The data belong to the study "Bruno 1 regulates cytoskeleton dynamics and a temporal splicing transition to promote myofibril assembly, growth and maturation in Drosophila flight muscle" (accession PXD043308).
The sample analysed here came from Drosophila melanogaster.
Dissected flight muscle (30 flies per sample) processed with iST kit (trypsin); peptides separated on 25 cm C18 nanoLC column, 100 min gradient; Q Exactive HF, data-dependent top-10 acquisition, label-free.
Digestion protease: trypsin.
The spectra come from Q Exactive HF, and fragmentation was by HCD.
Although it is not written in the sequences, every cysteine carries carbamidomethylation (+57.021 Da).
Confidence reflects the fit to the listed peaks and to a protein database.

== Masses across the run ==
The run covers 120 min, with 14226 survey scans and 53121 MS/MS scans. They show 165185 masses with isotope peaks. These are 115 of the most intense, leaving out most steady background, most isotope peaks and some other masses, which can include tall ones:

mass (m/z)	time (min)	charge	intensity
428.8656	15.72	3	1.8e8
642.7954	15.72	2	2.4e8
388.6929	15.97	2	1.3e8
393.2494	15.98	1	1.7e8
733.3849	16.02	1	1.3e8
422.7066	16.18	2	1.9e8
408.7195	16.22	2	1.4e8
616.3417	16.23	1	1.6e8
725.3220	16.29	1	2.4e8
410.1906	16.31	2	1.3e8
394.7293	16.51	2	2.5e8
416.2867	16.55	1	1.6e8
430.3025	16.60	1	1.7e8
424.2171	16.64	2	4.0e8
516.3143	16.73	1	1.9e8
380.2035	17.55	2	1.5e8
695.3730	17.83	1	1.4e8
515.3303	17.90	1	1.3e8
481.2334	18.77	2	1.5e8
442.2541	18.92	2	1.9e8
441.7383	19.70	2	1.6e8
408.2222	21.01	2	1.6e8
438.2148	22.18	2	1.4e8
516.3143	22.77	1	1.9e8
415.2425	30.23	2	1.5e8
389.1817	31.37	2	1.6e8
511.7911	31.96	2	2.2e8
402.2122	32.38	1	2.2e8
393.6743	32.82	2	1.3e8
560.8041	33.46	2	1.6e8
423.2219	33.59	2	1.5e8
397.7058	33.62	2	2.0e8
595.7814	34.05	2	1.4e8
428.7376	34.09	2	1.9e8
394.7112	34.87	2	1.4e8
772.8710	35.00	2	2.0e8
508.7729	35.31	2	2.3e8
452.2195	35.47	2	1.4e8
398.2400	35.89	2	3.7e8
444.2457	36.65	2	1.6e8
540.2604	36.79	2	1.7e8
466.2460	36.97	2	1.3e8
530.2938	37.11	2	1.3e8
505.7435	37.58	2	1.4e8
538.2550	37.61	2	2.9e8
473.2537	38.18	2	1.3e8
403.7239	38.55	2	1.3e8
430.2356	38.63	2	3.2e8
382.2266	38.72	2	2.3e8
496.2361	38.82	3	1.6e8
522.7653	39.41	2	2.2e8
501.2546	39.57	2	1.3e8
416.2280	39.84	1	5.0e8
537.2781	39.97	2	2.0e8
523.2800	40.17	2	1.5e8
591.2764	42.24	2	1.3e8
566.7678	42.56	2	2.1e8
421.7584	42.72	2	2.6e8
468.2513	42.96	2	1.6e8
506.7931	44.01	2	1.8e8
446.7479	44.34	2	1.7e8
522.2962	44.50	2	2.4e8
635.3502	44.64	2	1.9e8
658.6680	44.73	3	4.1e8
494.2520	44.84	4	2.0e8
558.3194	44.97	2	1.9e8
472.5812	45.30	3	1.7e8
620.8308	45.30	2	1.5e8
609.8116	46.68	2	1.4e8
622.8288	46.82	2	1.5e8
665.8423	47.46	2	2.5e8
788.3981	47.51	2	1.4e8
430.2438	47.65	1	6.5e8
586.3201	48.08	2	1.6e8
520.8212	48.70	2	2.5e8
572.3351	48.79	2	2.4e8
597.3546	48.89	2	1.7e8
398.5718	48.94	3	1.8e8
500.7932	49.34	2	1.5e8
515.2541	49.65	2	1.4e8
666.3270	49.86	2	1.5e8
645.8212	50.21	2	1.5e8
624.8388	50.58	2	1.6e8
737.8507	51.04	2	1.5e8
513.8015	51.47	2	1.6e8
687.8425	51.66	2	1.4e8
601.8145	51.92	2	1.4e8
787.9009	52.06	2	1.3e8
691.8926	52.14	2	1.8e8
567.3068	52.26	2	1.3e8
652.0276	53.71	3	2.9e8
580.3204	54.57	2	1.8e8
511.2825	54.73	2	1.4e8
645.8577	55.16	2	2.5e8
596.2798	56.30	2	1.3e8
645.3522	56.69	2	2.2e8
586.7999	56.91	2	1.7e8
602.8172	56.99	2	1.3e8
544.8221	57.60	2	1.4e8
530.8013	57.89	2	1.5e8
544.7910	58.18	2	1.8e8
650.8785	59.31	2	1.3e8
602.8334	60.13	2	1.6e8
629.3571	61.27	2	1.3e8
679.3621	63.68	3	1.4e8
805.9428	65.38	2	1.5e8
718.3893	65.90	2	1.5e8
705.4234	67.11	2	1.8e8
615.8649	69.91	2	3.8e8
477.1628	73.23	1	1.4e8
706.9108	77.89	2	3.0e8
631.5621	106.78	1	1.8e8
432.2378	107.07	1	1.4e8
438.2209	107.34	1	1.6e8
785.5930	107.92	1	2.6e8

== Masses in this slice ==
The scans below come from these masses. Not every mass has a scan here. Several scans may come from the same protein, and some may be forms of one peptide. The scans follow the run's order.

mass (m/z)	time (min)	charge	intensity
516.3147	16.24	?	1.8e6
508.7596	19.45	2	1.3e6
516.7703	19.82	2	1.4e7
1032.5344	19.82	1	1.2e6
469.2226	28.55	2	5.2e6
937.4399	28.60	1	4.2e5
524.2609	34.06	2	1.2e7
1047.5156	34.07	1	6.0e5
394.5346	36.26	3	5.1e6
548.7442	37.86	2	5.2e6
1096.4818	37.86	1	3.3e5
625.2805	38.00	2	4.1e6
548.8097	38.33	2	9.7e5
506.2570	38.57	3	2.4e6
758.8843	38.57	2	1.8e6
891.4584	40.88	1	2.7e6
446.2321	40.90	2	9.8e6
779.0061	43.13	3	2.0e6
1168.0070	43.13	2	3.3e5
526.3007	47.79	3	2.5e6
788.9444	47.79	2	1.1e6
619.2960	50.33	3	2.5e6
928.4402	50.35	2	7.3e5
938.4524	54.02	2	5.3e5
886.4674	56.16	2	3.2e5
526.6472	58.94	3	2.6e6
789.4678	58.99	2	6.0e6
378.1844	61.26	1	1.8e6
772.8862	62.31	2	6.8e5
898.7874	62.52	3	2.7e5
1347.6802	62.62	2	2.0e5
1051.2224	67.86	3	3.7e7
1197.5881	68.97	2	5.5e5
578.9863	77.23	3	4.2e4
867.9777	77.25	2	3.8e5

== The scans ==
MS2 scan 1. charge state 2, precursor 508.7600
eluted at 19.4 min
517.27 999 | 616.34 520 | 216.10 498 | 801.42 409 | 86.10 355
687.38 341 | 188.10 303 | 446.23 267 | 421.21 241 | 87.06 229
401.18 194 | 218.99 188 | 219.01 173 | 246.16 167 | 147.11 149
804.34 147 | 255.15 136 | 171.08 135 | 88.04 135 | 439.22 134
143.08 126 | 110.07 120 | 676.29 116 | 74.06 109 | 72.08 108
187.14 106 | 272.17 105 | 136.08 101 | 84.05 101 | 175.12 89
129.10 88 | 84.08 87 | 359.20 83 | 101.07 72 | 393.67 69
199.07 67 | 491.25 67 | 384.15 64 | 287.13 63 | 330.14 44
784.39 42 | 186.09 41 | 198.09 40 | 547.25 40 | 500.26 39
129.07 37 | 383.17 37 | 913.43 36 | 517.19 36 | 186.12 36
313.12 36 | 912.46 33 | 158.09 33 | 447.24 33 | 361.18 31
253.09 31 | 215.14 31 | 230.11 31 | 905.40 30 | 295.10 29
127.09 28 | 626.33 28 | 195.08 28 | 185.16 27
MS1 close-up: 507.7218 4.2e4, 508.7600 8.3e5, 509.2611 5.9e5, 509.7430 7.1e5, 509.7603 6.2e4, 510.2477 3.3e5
Peptide: NTNAVASSPR - very high, 99%
Fragment assignments: 72.08: imm. V, 74.06: imm. T, 87.06: a1, 158.09: y1-NH3, 175.12: y1, 186.09: int NA, 188.10: a2, 198.09: b2-H2O, 199.07: b2-NH3, 216.10: b2, 255.15: y2-NH3, 272.17: y2, 287.13: int TNA, 313.12: b3-NH3, 330.14: b3, 359.20: y3, 383.17: b4-H2O, 384.15: b4-NH3, 401.18: b4, 446.23: y4, 517.27: y5, 616.34: y6, 687.38: y7, 801.42: y8

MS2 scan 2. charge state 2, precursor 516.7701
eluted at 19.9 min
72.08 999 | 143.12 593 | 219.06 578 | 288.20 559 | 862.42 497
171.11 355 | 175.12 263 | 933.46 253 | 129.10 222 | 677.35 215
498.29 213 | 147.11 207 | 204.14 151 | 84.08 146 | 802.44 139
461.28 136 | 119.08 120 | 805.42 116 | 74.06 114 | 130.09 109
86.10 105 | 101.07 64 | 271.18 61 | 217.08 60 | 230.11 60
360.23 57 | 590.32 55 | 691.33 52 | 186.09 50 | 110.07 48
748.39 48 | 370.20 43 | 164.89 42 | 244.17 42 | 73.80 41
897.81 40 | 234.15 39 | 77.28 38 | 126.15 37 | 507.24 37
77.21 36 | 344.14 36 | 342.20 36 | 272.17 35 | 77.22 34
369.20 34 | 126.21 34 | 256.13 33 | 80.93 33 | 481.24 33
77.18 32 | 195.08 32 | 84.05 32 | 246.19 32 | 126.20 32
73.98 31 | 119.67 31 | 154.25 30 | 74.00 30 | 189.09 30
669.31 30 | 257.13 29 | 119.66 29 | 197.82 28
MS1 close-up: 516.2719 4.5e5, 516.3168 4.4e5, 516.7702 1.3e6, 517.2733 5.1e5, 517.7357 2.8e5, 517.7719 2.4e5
Peptide: VAGGASETGGVK - very high, 99%
Fragment assignments: 72.08: imm. V, 74.06: imm. T, 84.05: imm. E-H2O, 84.08: imm. K-NH3, 129.10: y1-H2O, 130.09: y1-NH3, 143.12: a2, 147.11: y1, 171.11: b2, 186.09: int AGG, 189.09: int SE-CO, 217.08: int SE, 246.19: y2, 257.13: int AGGA, 360.23: y4, 461.28: y5, 590.32: y6, 677.35: y7, 748.39: y8, 805.42: y9, 862.42: y10, 933.46: y11

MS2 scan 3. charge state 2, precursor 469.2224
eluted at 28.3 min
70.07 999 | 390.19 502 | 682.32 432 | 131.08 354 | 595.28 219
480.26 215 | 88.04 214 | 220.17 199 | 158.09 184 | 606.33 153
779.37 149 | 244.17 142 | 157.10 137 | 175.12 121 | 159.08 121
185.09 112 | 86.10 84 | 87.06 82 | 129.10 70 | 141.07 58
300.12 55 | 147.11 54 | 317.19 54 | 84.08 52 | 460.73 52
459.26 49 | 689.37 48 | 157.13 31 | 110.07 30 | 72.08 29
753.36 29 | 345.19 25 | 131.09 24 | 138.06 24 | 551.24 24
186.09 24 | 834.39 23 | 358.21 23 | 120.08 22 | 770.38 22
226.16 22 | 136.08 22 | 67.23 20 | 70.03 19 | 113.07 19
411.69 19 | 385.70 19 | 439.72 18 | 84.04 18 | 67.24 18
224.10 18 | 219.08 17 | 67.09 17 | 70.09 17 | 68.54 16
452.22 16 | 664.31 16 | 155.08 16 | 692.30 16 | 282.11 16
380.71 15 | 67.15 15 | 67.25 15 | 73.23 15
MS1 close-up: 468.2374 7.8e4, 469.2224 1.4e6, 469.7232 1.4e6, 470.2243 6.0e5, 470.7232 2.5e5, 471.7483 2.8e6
Peptide: SAPSDYAAR - very high, 99%
Fragment assignments: 70.07: imm. P, 88.04: imm. D, 131.08: a2, 136.08: imm. Y, 141.07: b2-H2O, 157.10: int PS-CO, 158.09: y1-NH3, 159.08: b2, 175.12: y1, 185.09: int PS, 282.11: int PSD-H2O, 300.12: int PSD, 317.19: y3, 390.19: y7 2+, 480.26: y4, 595.28: y5, 664.31: y6-H2O, 682.32: y6, 692.30: b7, 779.37: y7
Another precursor seems to contribute: NAM[+15.9949]FTNPK/2 at m/z 469.72, with 147.11: y1, 186.09: b2, 244.17: y2, 358.21: y3, 459.26: y4, 606.33: y5, 753.36: y6

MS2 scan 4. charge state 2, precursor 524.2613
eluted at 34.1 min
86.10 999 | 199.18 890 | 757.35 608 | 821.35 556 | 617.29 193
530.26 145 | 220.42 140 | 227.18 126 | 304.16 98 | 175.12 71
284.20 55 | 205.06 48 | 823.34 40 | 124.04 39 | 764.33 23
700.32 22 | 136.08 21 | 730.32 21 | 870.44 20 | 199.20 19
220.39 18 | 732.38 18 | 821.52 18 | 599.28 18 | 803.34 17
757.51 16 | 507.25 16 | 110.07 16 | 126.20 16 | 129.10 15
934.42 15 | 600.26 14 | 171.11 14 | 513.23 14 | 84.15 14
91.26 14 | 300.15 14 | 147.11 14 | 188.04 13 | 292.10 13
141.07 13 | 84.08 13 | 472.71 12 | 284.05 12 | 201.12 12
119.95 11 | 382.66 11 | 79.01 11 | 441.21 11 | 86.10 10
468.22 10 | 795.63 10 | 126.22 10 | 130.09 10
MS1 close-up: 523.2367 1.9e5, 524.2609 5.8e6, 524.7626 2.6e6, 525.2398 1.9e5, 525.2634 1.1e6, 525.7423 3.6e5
Peptide: LIGM[+15.9949]SPEER - very high, 99%
Fragment assignments: 86.10: imm. L/I, 171.11: int IG, 175.12: y1, 199.18: a2, 205.06: int GM[+15.9949], 227.18: b2, 284.20: b3, 292.10: int GM[+15.9949]S, 300.15: y5-H2O 2+, 304.16: y2, 382.66: y6 2+, 513.23: y4-NH3, 530.26: y4, 599.28: y5-H2O, 600.26: y5-NH3, 617.29: y5, 700.32: y6-CH4SO, 757.35: y7-CH4SO, 764.33: y6, 803.34: y7-H2O, 821.35: y7, 870.44: y8-CH4SO

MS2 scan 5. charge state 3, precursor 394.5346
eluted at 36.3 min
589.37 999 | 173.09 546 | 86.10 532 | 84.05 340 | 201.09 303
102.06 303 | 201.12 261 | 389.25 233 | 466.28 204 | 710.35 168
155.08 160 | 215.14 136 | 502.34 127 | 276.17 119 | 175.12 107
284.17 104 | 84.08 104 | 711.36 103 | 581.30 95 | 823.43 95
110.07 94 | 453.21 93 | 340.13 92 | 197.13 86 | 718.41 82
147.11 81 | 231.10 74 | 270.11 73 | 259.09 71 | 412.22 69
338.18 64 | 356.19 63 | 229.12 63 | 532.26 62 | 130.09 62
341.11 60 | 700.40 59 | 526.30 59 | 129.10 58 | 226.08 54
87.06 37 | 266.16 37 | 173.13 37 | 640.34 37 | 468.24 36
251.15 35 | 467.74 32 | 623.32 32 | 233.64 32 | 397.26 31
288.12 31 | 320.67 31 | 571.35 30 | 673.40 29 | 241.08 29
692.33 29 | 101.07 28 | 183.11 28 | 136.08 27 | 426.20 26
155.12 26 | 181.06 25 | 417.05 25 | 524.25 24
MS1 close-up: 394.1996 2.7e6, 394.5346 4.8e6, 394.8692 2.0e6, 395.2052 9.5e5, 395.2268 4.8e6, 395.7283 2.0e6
Peptide: QNDLANEIHK - very high, 99%
Fragment assignments: 84.05: imm. E-H2O, 84.08: imm. K-NH3, 86.10: imm. L/I, 87.06: imm. N, 101.07: a1, 102.06: imm. E, 110.07: imm. H, 129.10: y1-H2O, 130.09: y1-NH3, 147.11: y1, 226.08: b2-NH3, 266.16: y2-H2O, 284.17: y2, 320.67: y5 2+, 340.13: b3-H2O, 341.11: b3-NH3, 356.19: y6 2+, 397.26: y3, 453.21: b4-H2O, 524.25: b5-H2O, 526.30: y4, 623.32: y5-NH3, 640.34: y5
Another precursor seems to contribute: AESLLTR/2 at m/z 395.23, with 175.12: y1, 201.09: b2, 276.17: y2, 288.12: b3, 389.25: y3, 502.34: y4, 589.37: y5, 718.41: y6

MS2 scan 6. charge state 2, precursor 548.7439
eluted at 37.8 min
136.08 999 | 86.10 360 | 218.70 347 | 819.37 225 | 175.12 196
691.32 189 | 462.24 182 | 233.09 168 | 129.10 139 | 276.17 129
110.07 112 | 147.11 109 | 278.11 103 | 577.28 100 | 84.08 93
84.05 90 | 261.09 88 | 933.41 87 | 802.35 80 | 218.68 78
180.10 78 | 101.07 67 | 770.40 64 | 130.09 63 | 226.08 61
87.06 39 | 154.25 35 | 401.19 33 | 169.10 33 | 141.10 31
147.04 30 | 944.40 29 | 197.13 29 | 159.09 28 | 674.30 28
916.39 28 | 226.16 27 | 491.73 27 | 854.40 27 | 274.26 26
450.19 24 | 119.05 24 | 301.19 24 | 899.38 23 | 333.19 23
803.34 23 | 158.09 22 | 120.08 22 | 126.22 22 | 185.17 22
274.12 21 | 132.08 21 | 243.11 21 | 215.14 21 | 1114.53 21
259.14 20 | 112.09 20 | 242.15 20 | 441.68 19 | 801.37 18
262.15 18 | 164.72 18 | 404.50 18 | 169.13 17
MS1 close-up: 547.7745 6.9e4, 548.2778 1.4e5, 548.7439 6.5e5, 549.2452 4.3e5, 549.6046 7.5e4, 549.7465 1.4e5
Peptide: YNQNDWTR - very high, 99%
Fragment assignments: 84.05: imm. Q-NH3, 87.06: imm. N, 101.07: imm. Q, 112.09: imm. R-NH3, 136.08: imm. Y, 158.09: y1-NH3, 159.09: imm. W, 175.12: y1, 243.11: int NQ, 259.14: y2-NH3, 261.09: b2-NH3, 276.17: y2, 278.11: b2, 401.19: y6-H2O 2+, 462.24: y3, 577.28: y4, 674.30: y5-NH3, 691.32: y5, 801.37: y6-H2O, 802.35: y6-NH3, 819.37: y6, 916.39: y7-NH3, 933.41: y7

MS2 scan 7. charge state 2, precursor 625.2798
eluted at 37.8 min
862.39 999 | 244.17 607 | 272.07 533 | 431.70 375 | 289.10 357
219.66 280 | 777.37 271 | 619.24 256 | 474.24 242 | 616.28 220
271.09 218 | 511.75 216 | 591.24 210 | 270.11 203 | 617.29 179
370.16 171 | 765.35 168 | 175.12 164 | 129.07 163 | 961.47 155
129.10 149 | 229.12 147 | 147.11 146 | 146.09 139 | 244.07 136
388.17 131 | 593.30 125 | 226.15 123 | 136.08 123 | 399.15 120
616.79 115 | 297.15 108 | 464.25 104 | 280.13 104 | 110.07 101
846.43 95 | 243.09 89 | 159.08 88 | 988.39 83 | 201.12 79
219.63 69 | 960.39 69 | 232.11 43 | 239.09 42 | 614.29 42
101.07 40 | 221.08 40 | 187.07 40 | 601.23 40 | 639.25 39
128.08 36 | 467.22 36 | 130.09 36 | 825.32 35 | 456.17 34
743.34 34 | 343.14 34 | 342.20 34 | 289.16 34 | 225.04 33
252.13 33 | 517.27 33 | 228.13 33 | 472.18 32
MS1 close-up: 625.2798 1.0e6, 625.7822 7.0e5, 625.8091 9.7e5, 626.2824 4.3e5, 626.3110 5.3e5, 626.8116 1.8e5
Peptide: QCVPGDEGYPK - very high, 99%
Fragment assignments: 101.07: a1, 129.10: y1-H2O, 130.09: y1-NH3, 136.08: imm. Y, 147.11: y1, 159.08: int EG-CO, 187.07: int EG, 226.15: y2-H2O, 244.17: y2, 270.11: int PGD, 271.09: b2-H2O, 272.07: b2-NH3, 289.10: b2, 297.15: y5 2+, 370.16: b3-H2O, 388.17: b3, 399.15: int PGDE, 431.70: y8 2+, 456.17: int PGDEG, 464.25: y4, 593.30: y5, 616.28: parent-H2O 2+, 619.24: int PGDEGY, 639.25: b6-H2O, 765.35: y7, 825.32: b8-H2O, 862.39: y8, 961.47: y9, 988.39: b9-H2O

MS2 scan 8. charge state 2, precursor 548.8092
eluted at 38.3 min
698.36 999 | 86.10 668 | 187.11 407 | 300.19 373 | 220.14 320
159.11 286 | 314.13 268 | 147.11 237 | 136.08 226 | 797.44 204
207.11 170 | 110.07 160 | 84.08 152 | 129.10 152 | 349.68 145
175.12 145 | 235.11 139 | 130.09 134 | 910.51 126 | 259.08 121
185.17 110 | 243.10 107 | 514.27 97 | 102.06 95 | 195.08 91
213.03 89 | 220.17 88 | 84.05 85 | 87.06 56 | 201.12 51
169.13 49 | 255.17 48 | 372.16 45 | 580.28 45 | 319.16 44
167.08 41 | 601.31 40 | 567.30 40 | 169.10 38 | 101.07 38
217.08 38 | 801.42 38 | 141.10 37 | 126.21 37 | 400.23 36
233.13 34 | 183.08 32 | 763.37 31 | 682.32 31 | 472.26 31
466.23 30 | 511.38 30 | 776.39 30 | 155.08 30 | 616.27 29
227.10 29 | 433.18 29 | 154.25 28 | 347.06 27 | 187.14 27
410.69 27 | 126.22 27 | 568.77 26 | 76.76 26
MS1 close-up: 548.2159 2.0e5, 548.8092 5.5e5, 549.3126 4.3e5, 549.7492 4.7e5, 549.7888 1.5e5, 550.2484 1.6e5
Peptide: SVIVPSNPQR - very high, 99%
Fragment assignments: 84.05: imm. Q-NH3, 86.10: imm. L/I, 87.06: imm. N, 101.07: imm. Q, 159.11: a2, 169.10: b2-H2O, 175.12: y1, 187.11: b2, 300.19: b3, 349.68: y6 2+, 400.23: y3, 514.27: y4, 601.31: y5, 698.36: y6, 797.44: y7, 910.51: y8

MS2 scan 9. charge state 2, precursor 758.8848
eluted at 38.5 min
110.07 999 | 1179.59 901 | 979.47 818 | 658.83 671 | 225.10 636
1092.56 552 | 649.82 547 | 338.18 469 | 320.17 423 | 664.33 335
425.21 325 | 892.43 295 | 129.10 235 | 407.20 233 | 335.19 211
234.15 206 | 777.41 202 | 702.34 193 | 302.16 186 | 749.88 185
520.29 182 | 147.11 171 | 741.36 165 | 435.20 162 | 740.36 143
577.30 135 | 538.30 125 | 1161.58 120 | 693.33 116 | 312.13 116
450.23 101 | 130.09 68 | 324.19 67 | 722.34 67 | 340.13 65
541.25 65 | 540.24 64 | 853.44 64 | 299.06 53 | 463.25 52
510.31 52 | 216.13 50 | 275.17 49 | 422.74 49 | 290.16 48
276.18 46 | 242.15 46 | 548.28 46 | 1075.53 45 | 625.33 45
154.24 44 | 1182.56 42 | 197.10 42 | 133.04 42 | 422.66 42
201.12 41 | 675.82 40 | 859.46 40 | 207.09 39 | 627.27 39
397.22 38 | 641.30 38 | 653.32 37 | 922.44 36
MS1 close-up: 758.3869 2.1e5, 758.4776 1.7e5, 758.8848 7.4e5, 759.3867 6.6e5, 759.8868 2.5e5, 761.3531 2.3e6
Peptide: ISHSLSDISNQTSK - very high, 99%
Fragment assignments: 110.07: imm. H, 129.10: y1-H2O, 130.09: y1-NH3, 147.11: y1, 197.10: int SH-CO, 201.12: b2, 207.09: int SH-H2O, 216.13: y2-H2O, 225.10: int SH, 234.15: y2, 312.13: int SHS, 320.17: b3-H2O, 335.19: y3, 338.18: b3, 397.22: a4, 407.20: b4-H2O, 425.21: b4, 463.25: y4, 510.31: a5, 520.29: b5-H2O, 538.30: b5, 577.30: y5, 625.33: b6, 649.82: y12-H2O 2+, 658.83: y12 2+, 664.33: y6, 693.33: y13-H2O 2+, 702.34: y13 2+, 740.36: b7, 749.88: parent-H2O 2+, 777.41: y7, 853.44: b8, 892.43: y8, 979.47: y9, 1075.53: y10-NH3, 1092.56: y10, 1161.58: y11-H2O, 1179.59: y11

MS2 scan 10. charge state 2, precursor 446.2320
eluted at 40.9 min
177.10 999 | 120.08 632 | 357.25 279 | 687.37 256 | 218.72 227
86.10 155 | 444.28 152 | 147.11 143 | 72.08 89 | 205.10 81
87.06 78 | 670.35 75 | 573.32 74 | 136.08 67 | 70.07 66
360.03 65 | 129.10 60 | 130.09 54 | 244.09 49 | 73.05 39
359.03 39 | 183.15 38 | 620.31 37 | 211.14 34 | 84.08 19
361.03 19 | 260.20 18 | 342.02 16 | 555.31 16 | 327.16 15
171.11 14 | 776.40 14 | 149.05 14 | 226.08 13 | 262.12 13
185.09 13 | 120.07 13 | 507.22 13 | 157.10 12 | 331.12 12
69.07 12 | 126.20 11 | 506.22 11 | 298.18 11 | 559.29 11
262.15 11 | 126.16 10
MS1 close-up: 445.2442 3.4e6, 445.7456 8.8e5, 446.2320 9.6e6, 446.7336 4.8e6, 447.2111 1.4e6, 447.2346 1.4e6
Peptide: GFNESPLK - very high, 99%
Fragment assignments: 70.07: imm. P, 84.08: imm. K-NH3, 86.10: imm. L/I, 87.06: imm. N, 120.08: imm. F, 129.10: y1-H2O, 130.09: y1-NH3, 147.11: y1, 157.10: int SP-CO, 177.10: a2, 183.15: int PL-CO, 185.09: int SP, 205.10: b2, 211.14: int PL, 226.08: int NE-H2O, 244.09: int NE, 260.20: y2, 262.12: int FN, 298.18: int SPL, 331.12: int NES, 357.25: y3, 444.28: y4, 555.31: y5-H2O, 573.32: y5, 670.35: y6-NH3, 687.37: y6

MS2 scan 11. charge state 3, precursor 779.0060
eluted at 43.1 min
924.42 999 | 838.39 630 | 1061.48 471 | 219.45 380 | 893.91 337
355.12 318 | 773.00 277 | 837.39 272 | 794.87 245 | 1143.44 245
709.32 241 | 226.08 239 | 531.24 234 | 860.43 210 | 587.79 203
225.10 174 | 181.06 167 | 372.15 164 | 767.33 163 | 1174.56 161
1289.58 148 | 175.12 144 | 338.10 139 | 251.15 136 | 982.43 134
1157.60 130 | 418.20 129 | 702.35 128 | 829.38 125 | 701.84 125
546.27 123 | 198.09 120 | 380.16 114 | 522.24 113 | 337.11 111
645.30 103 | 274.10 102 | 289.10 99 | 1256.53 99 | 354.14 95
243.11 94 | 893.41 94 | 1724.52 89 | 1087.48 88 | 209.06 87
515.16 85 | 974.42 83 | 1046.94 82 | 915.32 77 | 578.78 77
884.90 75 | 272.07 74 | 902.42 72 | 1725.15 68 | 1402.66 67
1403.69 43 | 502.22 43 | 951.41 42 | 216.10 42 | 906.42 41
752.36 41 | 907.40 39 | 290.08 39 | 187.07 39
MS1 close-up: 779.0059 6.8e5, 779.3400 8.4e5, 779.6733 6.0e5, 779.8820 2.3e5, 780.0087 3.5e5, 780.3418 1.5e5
Peptide: QNECQSGELDLHSQYQNER - very high, 99%
Fragment assignments: 175.12: y1, 187.07: int GE, 198.09: int QS-H2O, 216.10: int QS, 225.10: b2-H2O, 226.08: b2-NH3, 243.11: b2, 251.15: int LH, 272.07: int EC-H2O, 274.10: int SGE, 289.10: int CQ, 290.08: int EC, 354.14: b3-H2O, 355.12: b3-NH3, 372.15: b3, 418.20: y3, 515.16: b4-NH3, 522.24: y8-H2O 2+, 531.24: y8 2+, 546.27: y4, 578.78: y9-H2O 2+, 587.79: y9 2+, 645.30: y10 2+, 701.84: y11 2+, 702.35: y11 2+ iso1, 709.32: y5, 773.00: parent-H2O 3+, 794.87: y13 2+, 829.38: y14-H2O 2+, 837.39: y6, 838.39: y14 2+, 893.41: y15-H2O 2+, 893.91: y15-NH3 2+, 902.42: y15 2+, 906.42: y7-H2O, 907.40: y7-NH3, 915.32: b8-H2O, 924.42: y7, 982.43: y16 2+, 1046.94: y17 2+, 1061.48: y8, 1143.44: b10-H2O, 1174.56: y9, 1256.53: b11-H2O, 1289.58: y10, 1402.66: y11

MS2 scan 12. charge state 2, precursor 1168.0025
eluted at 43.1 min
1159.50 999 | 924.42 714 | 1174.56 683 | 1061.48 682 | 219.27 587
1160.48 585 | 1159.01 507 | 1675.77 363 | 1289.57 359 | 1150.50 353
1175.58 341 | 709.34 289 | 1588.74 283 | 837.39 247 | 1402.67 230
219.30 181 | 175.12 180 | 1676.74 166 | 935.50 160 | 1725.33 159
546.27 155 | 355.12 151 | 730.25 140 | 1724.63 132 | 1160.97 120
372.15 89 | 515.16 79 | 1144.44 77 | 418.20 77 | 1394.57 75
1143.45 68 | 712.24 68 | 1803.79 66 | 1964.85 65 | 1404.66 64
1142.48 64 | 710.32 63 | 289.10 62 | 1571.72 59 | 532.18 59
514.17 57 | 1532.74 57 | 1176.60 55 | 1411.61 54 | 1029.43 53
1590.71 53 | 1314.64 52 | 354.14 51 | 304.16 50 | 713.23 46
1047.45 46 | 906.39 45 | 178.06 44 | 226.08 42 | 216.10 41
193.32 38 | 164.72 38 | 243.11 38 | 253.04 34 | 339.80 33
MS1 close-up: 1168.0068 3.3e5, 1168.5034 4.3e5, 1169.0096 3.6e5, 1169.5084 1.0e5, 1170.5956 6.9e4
Same neutral mass as scan 11, at another charge and at about the same time. Shared peaks include scan 11's y4, y5, y6, y7, y8, y9, y10 and y11.
Peptide: QNECQSGELDLHSQYQNER - very high, 99%
Fragment assignments: 175.12: y1, 216.10: int QS, 226.08: b2-NH3, 243.11: b2, 289.10: int CQ, 304.16: y2, 354.14: b3-H2O, 355.12: b3-NH3, 372.15: b3, 418.20: y3, 514.17: b4-H2O, 515.16: b4-NH3, 532.18: b4, 546.27: y4, 709.34: y5, 730.25: b6-NH3, 837.39: y6, 924.42: y7, 1061.48: y8, 1143.45: b10-H2O, 1144.44: b10-NH3, 1159.01: parent-H2O 2+, 1159.50: parent-NH3 2+, 1174.56: y9, 1289.57: y10, 1394.57: b12-NH3, 1402.67: y11, 1411.61: b12, 1571.72: y13-NH3, 1588.74: y13, 1675.77: y14

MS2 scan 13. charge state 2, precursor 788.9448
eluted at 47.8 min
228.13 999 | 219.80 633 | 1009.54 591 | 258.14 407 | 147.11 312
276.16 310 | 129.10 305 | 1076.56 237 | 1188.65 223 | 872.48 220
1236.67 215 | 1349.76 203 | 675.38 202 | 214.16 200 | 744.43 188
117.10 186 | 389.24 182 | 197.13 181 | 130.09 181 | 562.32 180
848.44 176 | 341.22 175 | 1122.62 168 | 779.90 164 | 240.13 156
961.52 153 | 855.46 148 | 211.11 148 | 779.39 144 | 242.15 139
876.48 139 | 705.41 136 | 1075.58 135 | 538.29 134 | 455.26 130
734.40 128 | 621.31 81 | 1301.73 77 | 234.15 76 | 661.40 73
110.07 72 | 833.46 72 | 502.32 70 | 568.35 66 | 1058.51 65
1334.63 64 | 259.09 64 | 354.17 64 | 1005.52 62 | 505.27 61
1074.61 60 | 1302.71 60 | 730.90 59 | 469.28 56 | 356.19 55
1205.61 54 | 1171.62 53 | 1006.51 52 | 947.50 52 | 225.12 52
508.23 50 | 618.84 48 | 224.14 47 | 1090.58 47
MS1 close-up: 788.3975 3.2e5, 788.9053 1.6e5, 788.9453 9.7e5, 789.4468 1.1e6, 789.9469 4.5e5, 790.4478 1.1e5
Peptide: VQLNIHQNQLIEK - very high, 99%
Fragment assignments: 110.07: imm. H, 129.10: y1-H2O, 130.09: y1-NH3, 147.11: y1, 211.11: b2-NH3, 228.13: b2, 258.14: y2-H2O, 276.16: y2, 341.22: b3, 356.19: int QLN, 389.24: y3, 455.26: b4, 469.28: int QLNI, 502.32: y4, 505.27: y8 2+, 508.23: int HQNQ, 538.29: b9 2+, 568.35: b5, 618.84: y10 2+, 675.38: y11 2+, 705.41: b6, 730.90: y12-NH3 2+, 744.43: y6, 833.46: b7, 855.46: y7-NH3, 872.48: y7, 947.50: b8, 1009.54: y8, 1122.62: y9, 1171.62: b10-NH3, 1188.65: b10, 1236.67: y10, 1301.73: b11, 1349.76: y11
Another precursor seems to contribute: QLEEAESQVSQLSK/2 at m/z 788.40, with 234.15: y2, 242.15: b2, 562.32: y5, 876.48: y8, 1005.52: y9, 1076.56: y10, 1205.61: y11

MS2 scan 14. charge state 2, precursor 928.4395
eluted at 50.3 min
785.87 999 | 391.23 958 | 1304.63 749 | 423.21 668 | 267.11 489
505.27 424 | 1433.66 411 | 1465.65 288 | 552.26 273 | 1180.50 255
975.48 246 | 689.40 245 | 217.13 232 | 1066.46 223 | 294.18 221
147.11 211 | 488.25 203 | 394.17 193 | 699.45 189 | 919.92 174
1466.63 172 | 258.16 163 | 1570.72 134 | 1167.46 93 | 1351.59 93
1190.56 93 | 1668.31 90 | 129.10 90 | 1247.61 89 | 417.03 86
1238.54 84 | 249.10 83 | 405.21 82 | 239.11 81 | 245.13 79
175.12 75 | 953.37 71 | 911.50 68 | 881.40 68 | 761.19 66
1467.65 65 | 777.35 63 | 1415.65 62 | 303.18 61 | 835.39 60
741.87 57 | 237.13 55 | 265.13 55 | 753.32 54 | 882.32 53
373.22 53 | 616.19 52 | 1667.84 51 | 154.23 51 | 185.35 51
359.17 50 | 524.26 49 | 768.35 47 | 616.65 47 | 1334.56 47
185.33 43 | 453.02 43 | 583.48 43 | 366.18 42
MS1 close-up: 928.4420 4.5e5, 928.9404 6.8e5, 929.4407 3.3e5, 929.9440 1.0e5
Peptide: WVHEGGSQGNDAINPFK - very high, 99%
Fragment assignments: 129.10: y1-H2O, 147.11: y1, 217.13: int PF-CO, 237.13: int VH, 239.11: int HE-CO, 245.13: int PF, 249.10: int HE-H2O, 258.16: a2, 267.11: int HE, 294.18: y2, 359.17: int NPF, 366.18: int VHE, 373.22: y3-H2O, 391.23: y3, 405.21: b3-H2O, 423.21: b3, 488.25: y9 2+, 505.27: y4, 524.26: a4, 552.26: b4, 689.40: y6, 777.35: y15-NH3 2+, 785.87: y15 2+, 835.39: y16 2+, 881.40: b8, 919.92: parent-NH3 2+, 975.48: y9, 1167.46: b11, 1190.56: y11, 1238.54: b12, 1247.61: y12, 1304.63: y13, 1334.56: b13-NH3, 1351.59: b13, 1415.65: y14-H2O, 1433.66: y14, 1465.65: b14, 1570.72: y15

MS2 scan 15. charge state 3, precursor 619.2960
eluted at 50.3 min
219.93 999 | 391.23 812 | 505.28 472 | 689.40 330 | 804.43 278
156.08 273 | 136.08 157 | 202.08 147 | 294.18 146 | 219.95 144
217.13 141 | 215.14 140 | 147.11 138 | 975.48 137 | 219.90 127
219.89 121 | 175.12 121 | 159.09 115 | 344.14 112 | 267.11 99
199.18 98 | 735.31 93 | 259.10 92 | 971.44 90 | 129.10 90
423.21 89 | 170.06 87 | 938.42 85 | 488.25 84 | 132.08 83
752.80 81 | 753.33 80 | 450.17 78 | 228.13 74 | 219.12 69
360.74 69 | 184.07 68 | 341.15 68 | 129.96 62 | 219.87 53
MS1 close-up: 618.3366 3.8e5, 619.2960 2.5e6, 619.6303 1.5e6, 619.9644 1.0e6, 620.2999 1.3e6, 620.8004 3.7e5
Same neutral mass as scan 14, at another charge and at about the same time. Recurring here: that scan's b3, y1, y2, y3, y4, y6, y9 and y9 2+.
Peptide: WVHEGGSQGNDAINPFK - very high, 99%
Fragment assignments: 129.10: y1-H2O, 147.11: y1, 159.09: imm. W, 184.07: int GGS-H2O, 202.08: int GGS, 228.13: int IN, 267.11: int HE, 294.18: y2, 391.23: y3, 423.21: b3, 488.25: y9 2+, 505.28: y4, 689.40: y6, 735.31: b7-H2O, 753.33: b7, 804.43: y7, 938.42: b9, 975.48: y9

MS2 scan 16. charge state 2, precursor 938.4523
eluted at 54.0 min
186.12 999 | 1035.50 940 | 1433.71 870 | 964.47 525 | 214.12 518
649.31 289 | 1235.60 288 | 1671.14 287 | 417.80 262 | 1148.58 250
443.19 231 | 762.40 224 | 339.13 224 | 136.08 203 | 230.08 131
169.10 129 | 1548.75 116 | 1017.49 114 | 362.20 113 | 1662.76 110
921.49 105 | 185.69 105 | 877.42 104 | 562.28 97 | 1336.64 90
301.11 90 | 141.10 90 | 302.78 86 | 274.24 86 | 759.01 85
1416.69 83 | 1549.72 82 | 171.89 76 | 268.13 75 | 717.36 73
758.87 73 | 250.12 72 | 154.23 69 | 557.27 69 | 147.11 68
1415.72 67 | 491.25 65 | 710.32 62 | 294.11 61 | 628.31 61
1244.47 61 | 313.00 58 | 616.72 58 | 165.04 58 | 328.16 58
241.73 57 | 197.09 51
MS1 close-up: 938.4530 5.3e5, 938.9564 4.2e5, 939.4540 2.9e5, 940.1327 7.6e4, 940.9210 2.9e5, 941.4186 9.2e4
Peptide: NVNDPTSIASDLSAENTK - very high, 99%
Fragment assignments: 147.11: y1, 186.12: a2, 197.09: b2-NH3, 214.12: b2, 230.08: int ND, 328.16: b3, 362.20: y3, 443.19: b4, 491.25: y4, 562.28: y5, 649.31: y6, 710.32: b7-H2O, 717.36: y14 2+, 762.40: y7, 877.42: y8, 964.47: y9, 1017.49: y10-H2O, 1035.50: y10, 1148.58: y11, 1235.60: y12, 1336.64: y13, 1415.72: y14-H2O, 1416.69: y14-NH3, 1433.71: y14, 1548.75: y15, 1662.76: y16

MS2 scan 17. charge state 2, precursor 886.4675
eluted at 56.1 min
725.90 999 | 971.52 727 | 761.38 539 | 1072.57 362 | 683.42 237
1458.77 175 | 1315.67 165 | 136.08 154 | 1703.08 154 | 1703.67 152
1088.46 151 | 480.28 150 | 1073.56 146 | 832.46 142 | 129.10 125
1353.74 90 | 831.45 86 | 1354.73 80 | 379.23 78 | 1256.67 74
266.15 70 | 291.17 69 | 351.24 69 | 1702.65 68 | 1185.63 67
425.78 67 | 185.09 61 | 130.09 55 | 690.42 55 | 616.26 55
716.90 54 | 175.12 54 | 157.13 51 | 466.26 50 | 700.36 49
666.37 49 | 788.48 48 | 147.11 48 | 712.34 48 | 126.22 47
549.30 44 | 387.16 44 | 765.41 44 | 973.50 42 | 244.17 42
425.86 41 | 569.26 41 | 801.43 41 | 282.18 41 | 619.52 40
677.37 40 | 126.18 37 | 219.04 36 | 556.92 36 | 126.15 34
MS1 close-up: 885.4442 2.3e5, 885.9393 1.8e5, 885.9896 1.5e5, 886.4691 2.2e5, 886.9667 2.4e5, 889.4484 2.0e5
Peptide: SFSPPALTPIPSSQAGSK - very high, 99%
Fragment assignments: 129.10: y1-H2O, 130.09: y1-NH3, 147.11: y1, 185.09: int SP, 266.15: int PPA, 282.18: int PAL, 291.17: y3, 379.23: int PPAL, 480.28: int PPALT, 677.37: y14 2+, 700.36: b7, 716.90: y15-H2O 2+, 725.90: y15 2+, 761.38: y8, 971.52: y10, 1072.57: y11, 1353.74: y14

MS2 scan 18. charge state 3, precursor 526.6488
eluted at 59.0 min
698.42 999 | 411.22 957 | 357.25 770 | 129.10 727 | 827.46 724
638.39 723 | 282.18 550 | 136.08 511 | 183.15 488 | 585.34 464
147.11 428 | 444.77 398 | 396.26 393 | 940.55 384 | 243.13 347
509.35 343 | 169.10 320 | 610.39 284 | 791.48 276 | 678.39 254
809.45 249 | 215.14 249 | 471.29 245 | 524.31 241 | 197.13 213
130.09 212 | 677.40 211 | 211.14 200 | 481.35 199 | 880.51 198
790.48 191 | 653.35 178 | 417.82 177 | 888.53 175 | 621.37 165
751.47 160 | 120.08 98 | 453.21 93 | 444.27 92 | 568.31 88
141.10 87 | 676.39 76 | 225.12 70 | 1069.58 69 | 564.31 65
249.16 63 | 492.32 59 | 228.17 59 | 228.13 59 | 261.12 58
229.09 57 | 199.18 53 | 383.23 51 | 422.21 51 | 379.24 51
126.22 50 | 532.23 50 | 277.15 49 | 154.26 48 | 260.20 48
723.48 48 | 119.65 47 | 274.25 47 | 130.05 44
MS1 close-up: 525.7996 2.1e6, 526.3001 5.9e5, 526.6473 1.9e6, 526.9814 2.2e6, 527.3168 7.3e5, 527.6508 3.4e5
Peptide: KVPALELELNNPIK - very high, 99%
Fragment assignments: 129.10: y1-H2O, 130.09: y1-NH3, 141.10: int PA-CO, 147.11: y1, 169.10: int PA, 197.13: int VP, 211.14: b2-NH3, 215.14: int LE-CO, 225.12: int LE-H2O, 228.13: int LN, 228.17: b2, 229.09: int NN, 243.13: int LE, 260.20: y2, 282.18: int PAL, 357.25: y3, 379.24: b4-NH3, 396.26: b4, 411.22: int PALE, 471.29: y4, 481.35: a5, 492.32: b5-NH3, 509.35: b5, 524.31: int PALEL, 568.31: y5-NH3, 585.34: y5, 610.39: a6, 638.39: b6, 653.35: int PALELE, 698.42: y6, 751.47: b7, 809.45: y7-H2O, 827.46: y7, 880.51: b8, 940.55: y8, 1069.58: y9

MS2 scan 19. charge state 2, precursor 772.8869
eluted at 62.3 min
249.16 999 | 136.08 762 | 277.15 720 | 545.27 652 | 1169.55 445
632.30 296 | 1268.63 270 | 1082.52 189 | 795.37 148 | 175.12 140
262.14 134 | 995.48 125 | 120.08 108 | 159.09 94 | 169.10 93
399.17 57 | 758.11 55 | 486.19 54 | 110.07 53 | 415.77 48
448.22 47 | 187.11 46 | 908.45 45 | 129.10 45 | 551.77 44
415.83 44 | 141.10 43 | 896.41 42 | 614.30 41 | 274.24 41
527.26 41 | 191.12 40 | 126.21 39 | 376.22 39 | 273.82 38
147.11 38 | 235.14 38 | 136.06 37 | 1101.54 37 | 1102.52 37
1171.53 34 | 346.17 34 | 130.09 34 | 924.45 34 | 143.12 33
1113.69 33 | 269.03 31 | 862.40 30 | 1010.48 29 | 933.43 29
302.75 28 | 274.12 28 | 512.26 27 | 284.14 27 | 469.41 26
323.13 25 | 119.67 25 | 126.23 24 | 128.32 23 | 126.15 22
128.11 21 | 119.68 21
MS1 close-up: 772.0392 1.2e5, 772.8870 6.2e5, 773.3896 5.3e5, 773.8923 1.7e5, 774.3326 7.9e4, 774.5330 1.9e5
Peptide: LYVSSSLYSPWDK - very high, 99%
Fragment assignments: 129.10: y1-H2O, 130.09: y1-NH3, 136.08: imm. Y, 147.11: y1, 159.09: imm. W, 169.10: int VS-H2O, 187.11: int VS, 249.16: a2, 262.14: y2, 277.15: b2, 284.14: int PW, 376.22: b3, 399.17: int PWD, 448.22: y3, 527.26: y4-H2O, 545.27: y4, 614.30: y5-H2O, 632.30: y5, 795.37: y6, 908.45: y7, 995.48: y8, 1082.52: y9, 1169.55: y10, 1268.63: y11

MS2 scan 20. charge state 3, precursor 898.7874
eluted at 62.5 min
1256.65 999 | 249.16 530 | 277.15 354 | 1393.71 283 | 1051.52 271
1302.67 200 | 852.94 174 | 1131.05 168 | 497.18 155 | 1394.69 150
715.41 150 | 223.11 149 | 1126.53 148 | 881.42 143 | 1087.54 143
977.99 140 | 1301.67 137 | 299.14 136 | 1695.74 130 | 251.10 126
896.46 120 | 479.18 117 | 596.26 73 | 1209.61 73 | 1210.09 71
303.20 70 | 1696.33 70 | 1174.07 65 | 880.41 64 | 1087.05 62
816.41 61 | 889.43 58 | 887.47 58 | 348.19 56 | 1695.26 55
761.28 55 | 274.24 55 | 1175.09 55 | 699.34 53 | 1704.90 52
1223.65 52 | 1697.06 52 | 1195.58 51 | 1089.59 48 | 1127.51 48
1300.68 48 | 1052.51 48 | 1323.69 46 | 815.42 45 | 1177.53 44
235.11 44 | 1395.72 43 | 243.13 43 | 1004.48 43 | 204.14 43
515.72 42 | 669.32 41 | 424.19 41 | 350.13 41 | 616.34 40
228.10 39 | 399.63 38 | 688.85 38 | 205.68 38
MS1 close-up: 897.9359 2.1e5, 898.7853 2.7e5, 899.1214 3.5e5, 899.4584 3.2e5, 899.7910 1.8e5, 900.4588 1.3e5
Peptide: LYASSAFYSPTLHPTVEDQVELAR - high, 90%
Fragment assignments: 223.11: int YS-CO, 235.11: int YA, 243.13: int EL, 249.16: a2, 251.10: int YS, 277.15: b2, 348.19: b3, 688.85: y12-NH3 2+, 715.41: y6, 852.94: y15 2+, 887.47: y16-H2O 2+, 896.46: y16 2+, 977.99: y17 2+, 1051.52: y18 2+, 1087.05: y19 2+, 1087.54: y19 2+ iso1, 1174.07: y21 2+, 1209.61: y22 2+, 1256.65: y11, 1301.67: b12, 1302.67: b12 iso1, 1393.71: y12, 1704.90: y15

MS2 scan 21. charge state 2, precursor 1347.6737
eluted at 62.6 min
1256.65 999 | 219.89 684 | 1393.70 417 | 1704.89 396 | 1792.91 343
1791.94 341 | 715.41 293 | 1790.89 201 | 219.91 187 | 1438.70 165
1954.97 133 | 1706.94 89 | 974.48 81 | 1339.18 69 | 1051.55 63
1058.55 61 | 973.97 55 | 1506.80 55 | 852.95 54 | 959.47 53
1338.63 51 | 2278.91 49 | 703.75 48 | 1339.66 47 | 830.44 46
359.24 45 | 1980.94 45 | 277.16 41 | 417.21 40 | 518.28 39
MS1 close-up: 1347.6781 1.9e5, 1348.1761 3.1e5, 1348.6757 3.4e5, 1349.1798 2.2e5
The same neutral mass as scan 20, in a different charge state and at about the same time. Recurring here: that scan's b2, y6, y11, y12, y15 and y15 2+.
Peptide: LYASSAFYSPTLHPTVEDQVELAR - very high, 99%
Fragment assignments: 277.16: b2, 359.24: y3, 417.21: b4-H2O, 715.41: y6, 830.44: y7, 852.95: y15 2+, 959.47: y8, 1051.55: y18 2+, 1058.55: y9, 1256.65: y11, 1339.18: parent-NH3 2+, 1393.70: y12, 1438.70: b13, 1506.80: y13, 1704.89: y15, 1791.94: y16, 1954.97: y17

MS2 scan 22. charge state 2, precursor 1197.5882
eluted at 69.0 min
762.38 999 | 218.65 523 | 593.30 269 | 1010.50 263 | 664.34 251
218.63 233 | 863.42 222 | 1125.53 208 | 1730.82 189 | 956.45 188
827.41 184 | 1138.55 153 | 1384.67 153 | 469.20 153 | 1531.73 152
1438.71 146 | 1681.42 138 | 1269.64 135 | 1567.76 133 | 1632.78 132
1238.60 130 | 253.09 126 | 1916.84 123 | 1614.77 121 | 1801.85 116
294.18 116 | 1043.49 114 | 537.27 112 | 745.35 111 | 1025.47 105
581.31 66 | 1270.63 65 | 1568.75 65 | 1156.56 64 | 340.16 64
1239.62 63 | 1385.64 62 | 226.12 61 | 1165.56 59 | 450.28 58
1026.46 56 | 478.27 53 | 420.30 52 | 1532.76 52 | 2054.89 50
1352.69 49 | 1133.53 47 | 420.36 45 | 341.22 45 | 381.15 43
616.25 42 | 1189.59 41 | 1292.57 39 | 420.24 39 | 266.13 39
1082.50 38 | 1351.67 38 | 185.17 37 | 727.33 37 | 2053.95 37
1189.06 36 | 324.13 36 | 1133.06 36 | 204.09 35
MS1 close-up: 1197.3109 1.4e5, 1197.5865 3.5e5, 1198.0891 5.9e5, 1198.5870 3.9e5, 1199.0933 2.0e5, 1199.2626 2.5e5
Peptide: VLQHDAYESLLDFTPQNEFK - very high, 99%
Fragment assignments: 185.17: a2, 226.12: int PQ, 253.09: int HD, 266.13: int QH, 294.18: y2, 324.13: int HDA, 340.16: int PQN, 341.22: b3, 381.15: int QHD, 450.28: a4, 469.20: int PQNE, 478.27: b4, 537.27: y4, 593.30: b5, 664.34: b6, 745.35: y6-NH3, 762.38: y6, 827.41: b7, 863.42: y7, 956.45: b8, 1010.50: y8, 1025.47: b9-H2O, 1026.46: b9-NH3, 1043.49: b9, 1082.50: y18-H2O 2+, 1125.53: y9, 1138.55: b10-H2O, 1156.56: b10, 1189.06: parent-NH3 2+, 1238.60: y10, 1269.64: b11, 1351.67: y11, 1384.67: b12, 1438.71: y12, 1531.73: b13, 1567.76: y13, 1614.77: b14-H2O, 1632.78: b14, 1730.82: y14, 1801.85: y15, 2053.95: y17

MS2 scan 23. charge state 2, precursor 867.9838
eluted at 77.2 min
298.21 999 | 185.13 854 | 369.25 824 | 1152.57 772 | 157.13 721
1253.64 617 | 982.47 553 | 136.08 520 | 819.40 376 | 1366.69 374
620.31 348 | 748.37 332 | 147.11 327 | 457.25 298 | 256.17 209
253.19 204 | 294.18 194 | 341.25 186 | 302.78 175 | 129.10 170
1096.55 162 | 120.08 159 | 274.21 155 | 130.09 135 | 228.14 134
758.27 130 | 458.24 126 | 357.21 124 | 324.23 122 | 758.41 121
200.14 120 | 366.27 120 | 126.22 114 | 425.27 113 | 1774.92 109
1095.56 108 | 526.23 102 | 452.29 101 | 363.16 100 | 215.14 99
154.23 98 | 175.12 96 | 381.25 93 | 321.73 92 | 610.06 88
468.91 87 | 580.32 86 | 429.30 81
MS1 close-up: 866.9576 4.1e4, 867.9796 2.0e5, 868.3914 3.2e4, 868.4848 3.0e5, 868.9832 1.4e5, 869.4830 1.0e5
Peptide: ALLALTGIYAGAYYFK - high, 90%
Fragment assignments: 120.08: imm. F, 129.10: y1-H2O, 130.09: y1-NH3, 136.08: imm. Y, 147.11: y1, 157.13: a2, 185.13: b2, 215.14: int LT, 294.18: y2, 298.21: b3, 341.25: a4, 369.25: b4, 457.25: y3, 620.31: y4, 748.37: y6, 819.40: y7, 982.47: y8, 1095.56: y9, 1152.57: y10, 1253.64: y11, 1366.69: y12

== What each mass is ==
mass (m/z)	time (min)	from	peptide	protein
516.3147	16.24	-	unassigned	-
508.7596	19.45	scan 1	NTNAVASSPR	Uncharacterized protein, isoform L (H9XVM9)
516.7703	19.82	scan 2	VAGGASETGGVK	ND-B17
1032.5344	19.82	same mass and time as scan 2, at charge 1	VAGGASETGGVK	ND-B17
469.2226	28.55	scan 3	SAPSDYAAR	ND-B17
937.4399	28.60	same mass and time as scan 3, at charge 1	SAPSDYAAR	ND-B17
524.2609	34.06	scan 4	LIGM[+15.9949]SPEER	ND-B17
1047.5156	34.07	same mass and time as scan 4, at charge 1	LIGM[+15.9949]SPEER	ND-B17
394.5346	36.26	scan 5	QNDLANEIHK	Uncharacterized protein, isoform L (H9XVM9)
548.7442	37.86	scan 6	YNQNDWTR	ND-B17
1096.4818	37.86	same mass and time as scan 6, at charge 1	YNQNDWTR	ND-B17
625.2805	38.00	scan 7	QCVPGDEGYPK	ND-B17
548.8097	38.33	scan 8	SVIVPSNPQR	Uncharacterized protein, isoform L (H9XVM9)
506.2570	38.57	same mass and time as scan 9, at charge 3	ISHSLSDISNQTSK	Uncharacterized protein, isoform L (H9XVM9)
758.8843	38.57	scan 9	ISHSLSDISNQTSK	Uncharacterized protein, isoform L (H9XVM9)
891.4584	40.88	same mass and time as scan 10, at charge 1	GFNESPLK	ND-B17
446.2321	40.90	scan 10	GFNESPLK	ND-B17
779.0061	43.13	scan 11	QNECQSGELDLHSQYQNER	Uncharacterized protein, isoform L (H9XVM9)
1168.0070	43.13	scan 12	QNECQSGELDLHSQYQNER	Uncharacterized protein, isoform L (H9XVM9)
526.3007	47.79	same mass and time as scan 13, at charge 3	VQLNIHQNQLIEK	Uncharacterized protein, isoform L (H9XVM9)
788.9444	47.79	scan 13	VQLNIHQNQLIEK	Uncharacterized protein, isoform L (H9XVM9)
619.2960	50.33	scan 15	WVHEGGSQGNDAINPFK	Uncharacterized protein, isoform L (H9XVM9)
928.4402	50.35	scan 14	WVHEGGSQGNDAINPFK	Uncharacterized protein, isoform L (H9XVM9)
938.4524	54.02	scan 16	NVNDPTSIASDLSAENTK	Uncharacterized protein, isoform L (H9XVM9)
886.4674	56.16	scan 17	SFSPPALTPIPSSQAGSK	Uncharacterized protein, isoform L (H9XVM9)
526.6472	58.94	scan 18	KVPALELELNNPIK	ND-B17
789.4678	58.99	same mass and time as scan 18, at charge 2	KVPALELELNNPIK	ND-B17
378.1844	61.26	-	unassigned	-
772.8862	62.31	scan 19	LYVSSSLYSPWDK	LP16180p (Q5U137)
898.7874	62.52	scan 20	LYASSAFYSPTLHPTVEDQVELAR	Uncharacterized protein, isoform L (H9XVM9)
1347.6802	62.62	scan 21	LYASSAFYSPTLHPTVEDQVELAR	Uncharacterized protein, isoform L (H9XVM9)
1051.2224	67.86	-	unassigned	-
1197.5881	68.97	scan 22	VLQHDAYESLLDFTPQNEFK	Uncharacterized protein, isoform L (H9XVM9)
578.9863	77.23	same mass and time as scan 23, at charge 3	ALLALTGIYAGAYYFK	ND-B17
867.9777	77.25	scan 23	ALLALTGIYAGAYYFK	ND-B17

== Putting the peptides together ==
- Scans 1, 5, 8, 9, 11, 12, 13, 14, 15, 16, 17, 20, 21 and 22: 11 peptides of Uncharacterized protein, isoform L (Dmel\CG1674, H9XVM9). These scans cover residues 9-26, 127-136, 152-170, 262-285, 287-300, 315-331, 454-466, 498-515, 532-551 and 650-669 of its 905 residues.
- Scans 2, 3, 4, 6, 7, 10, 18 and 23: 8 peptides of GM23292p (ND-B17, Q9V3W2). These scans cover residues 2-13, 28-36, 54-67, 100-123, 135-145 and 150-166 of its 167 residues.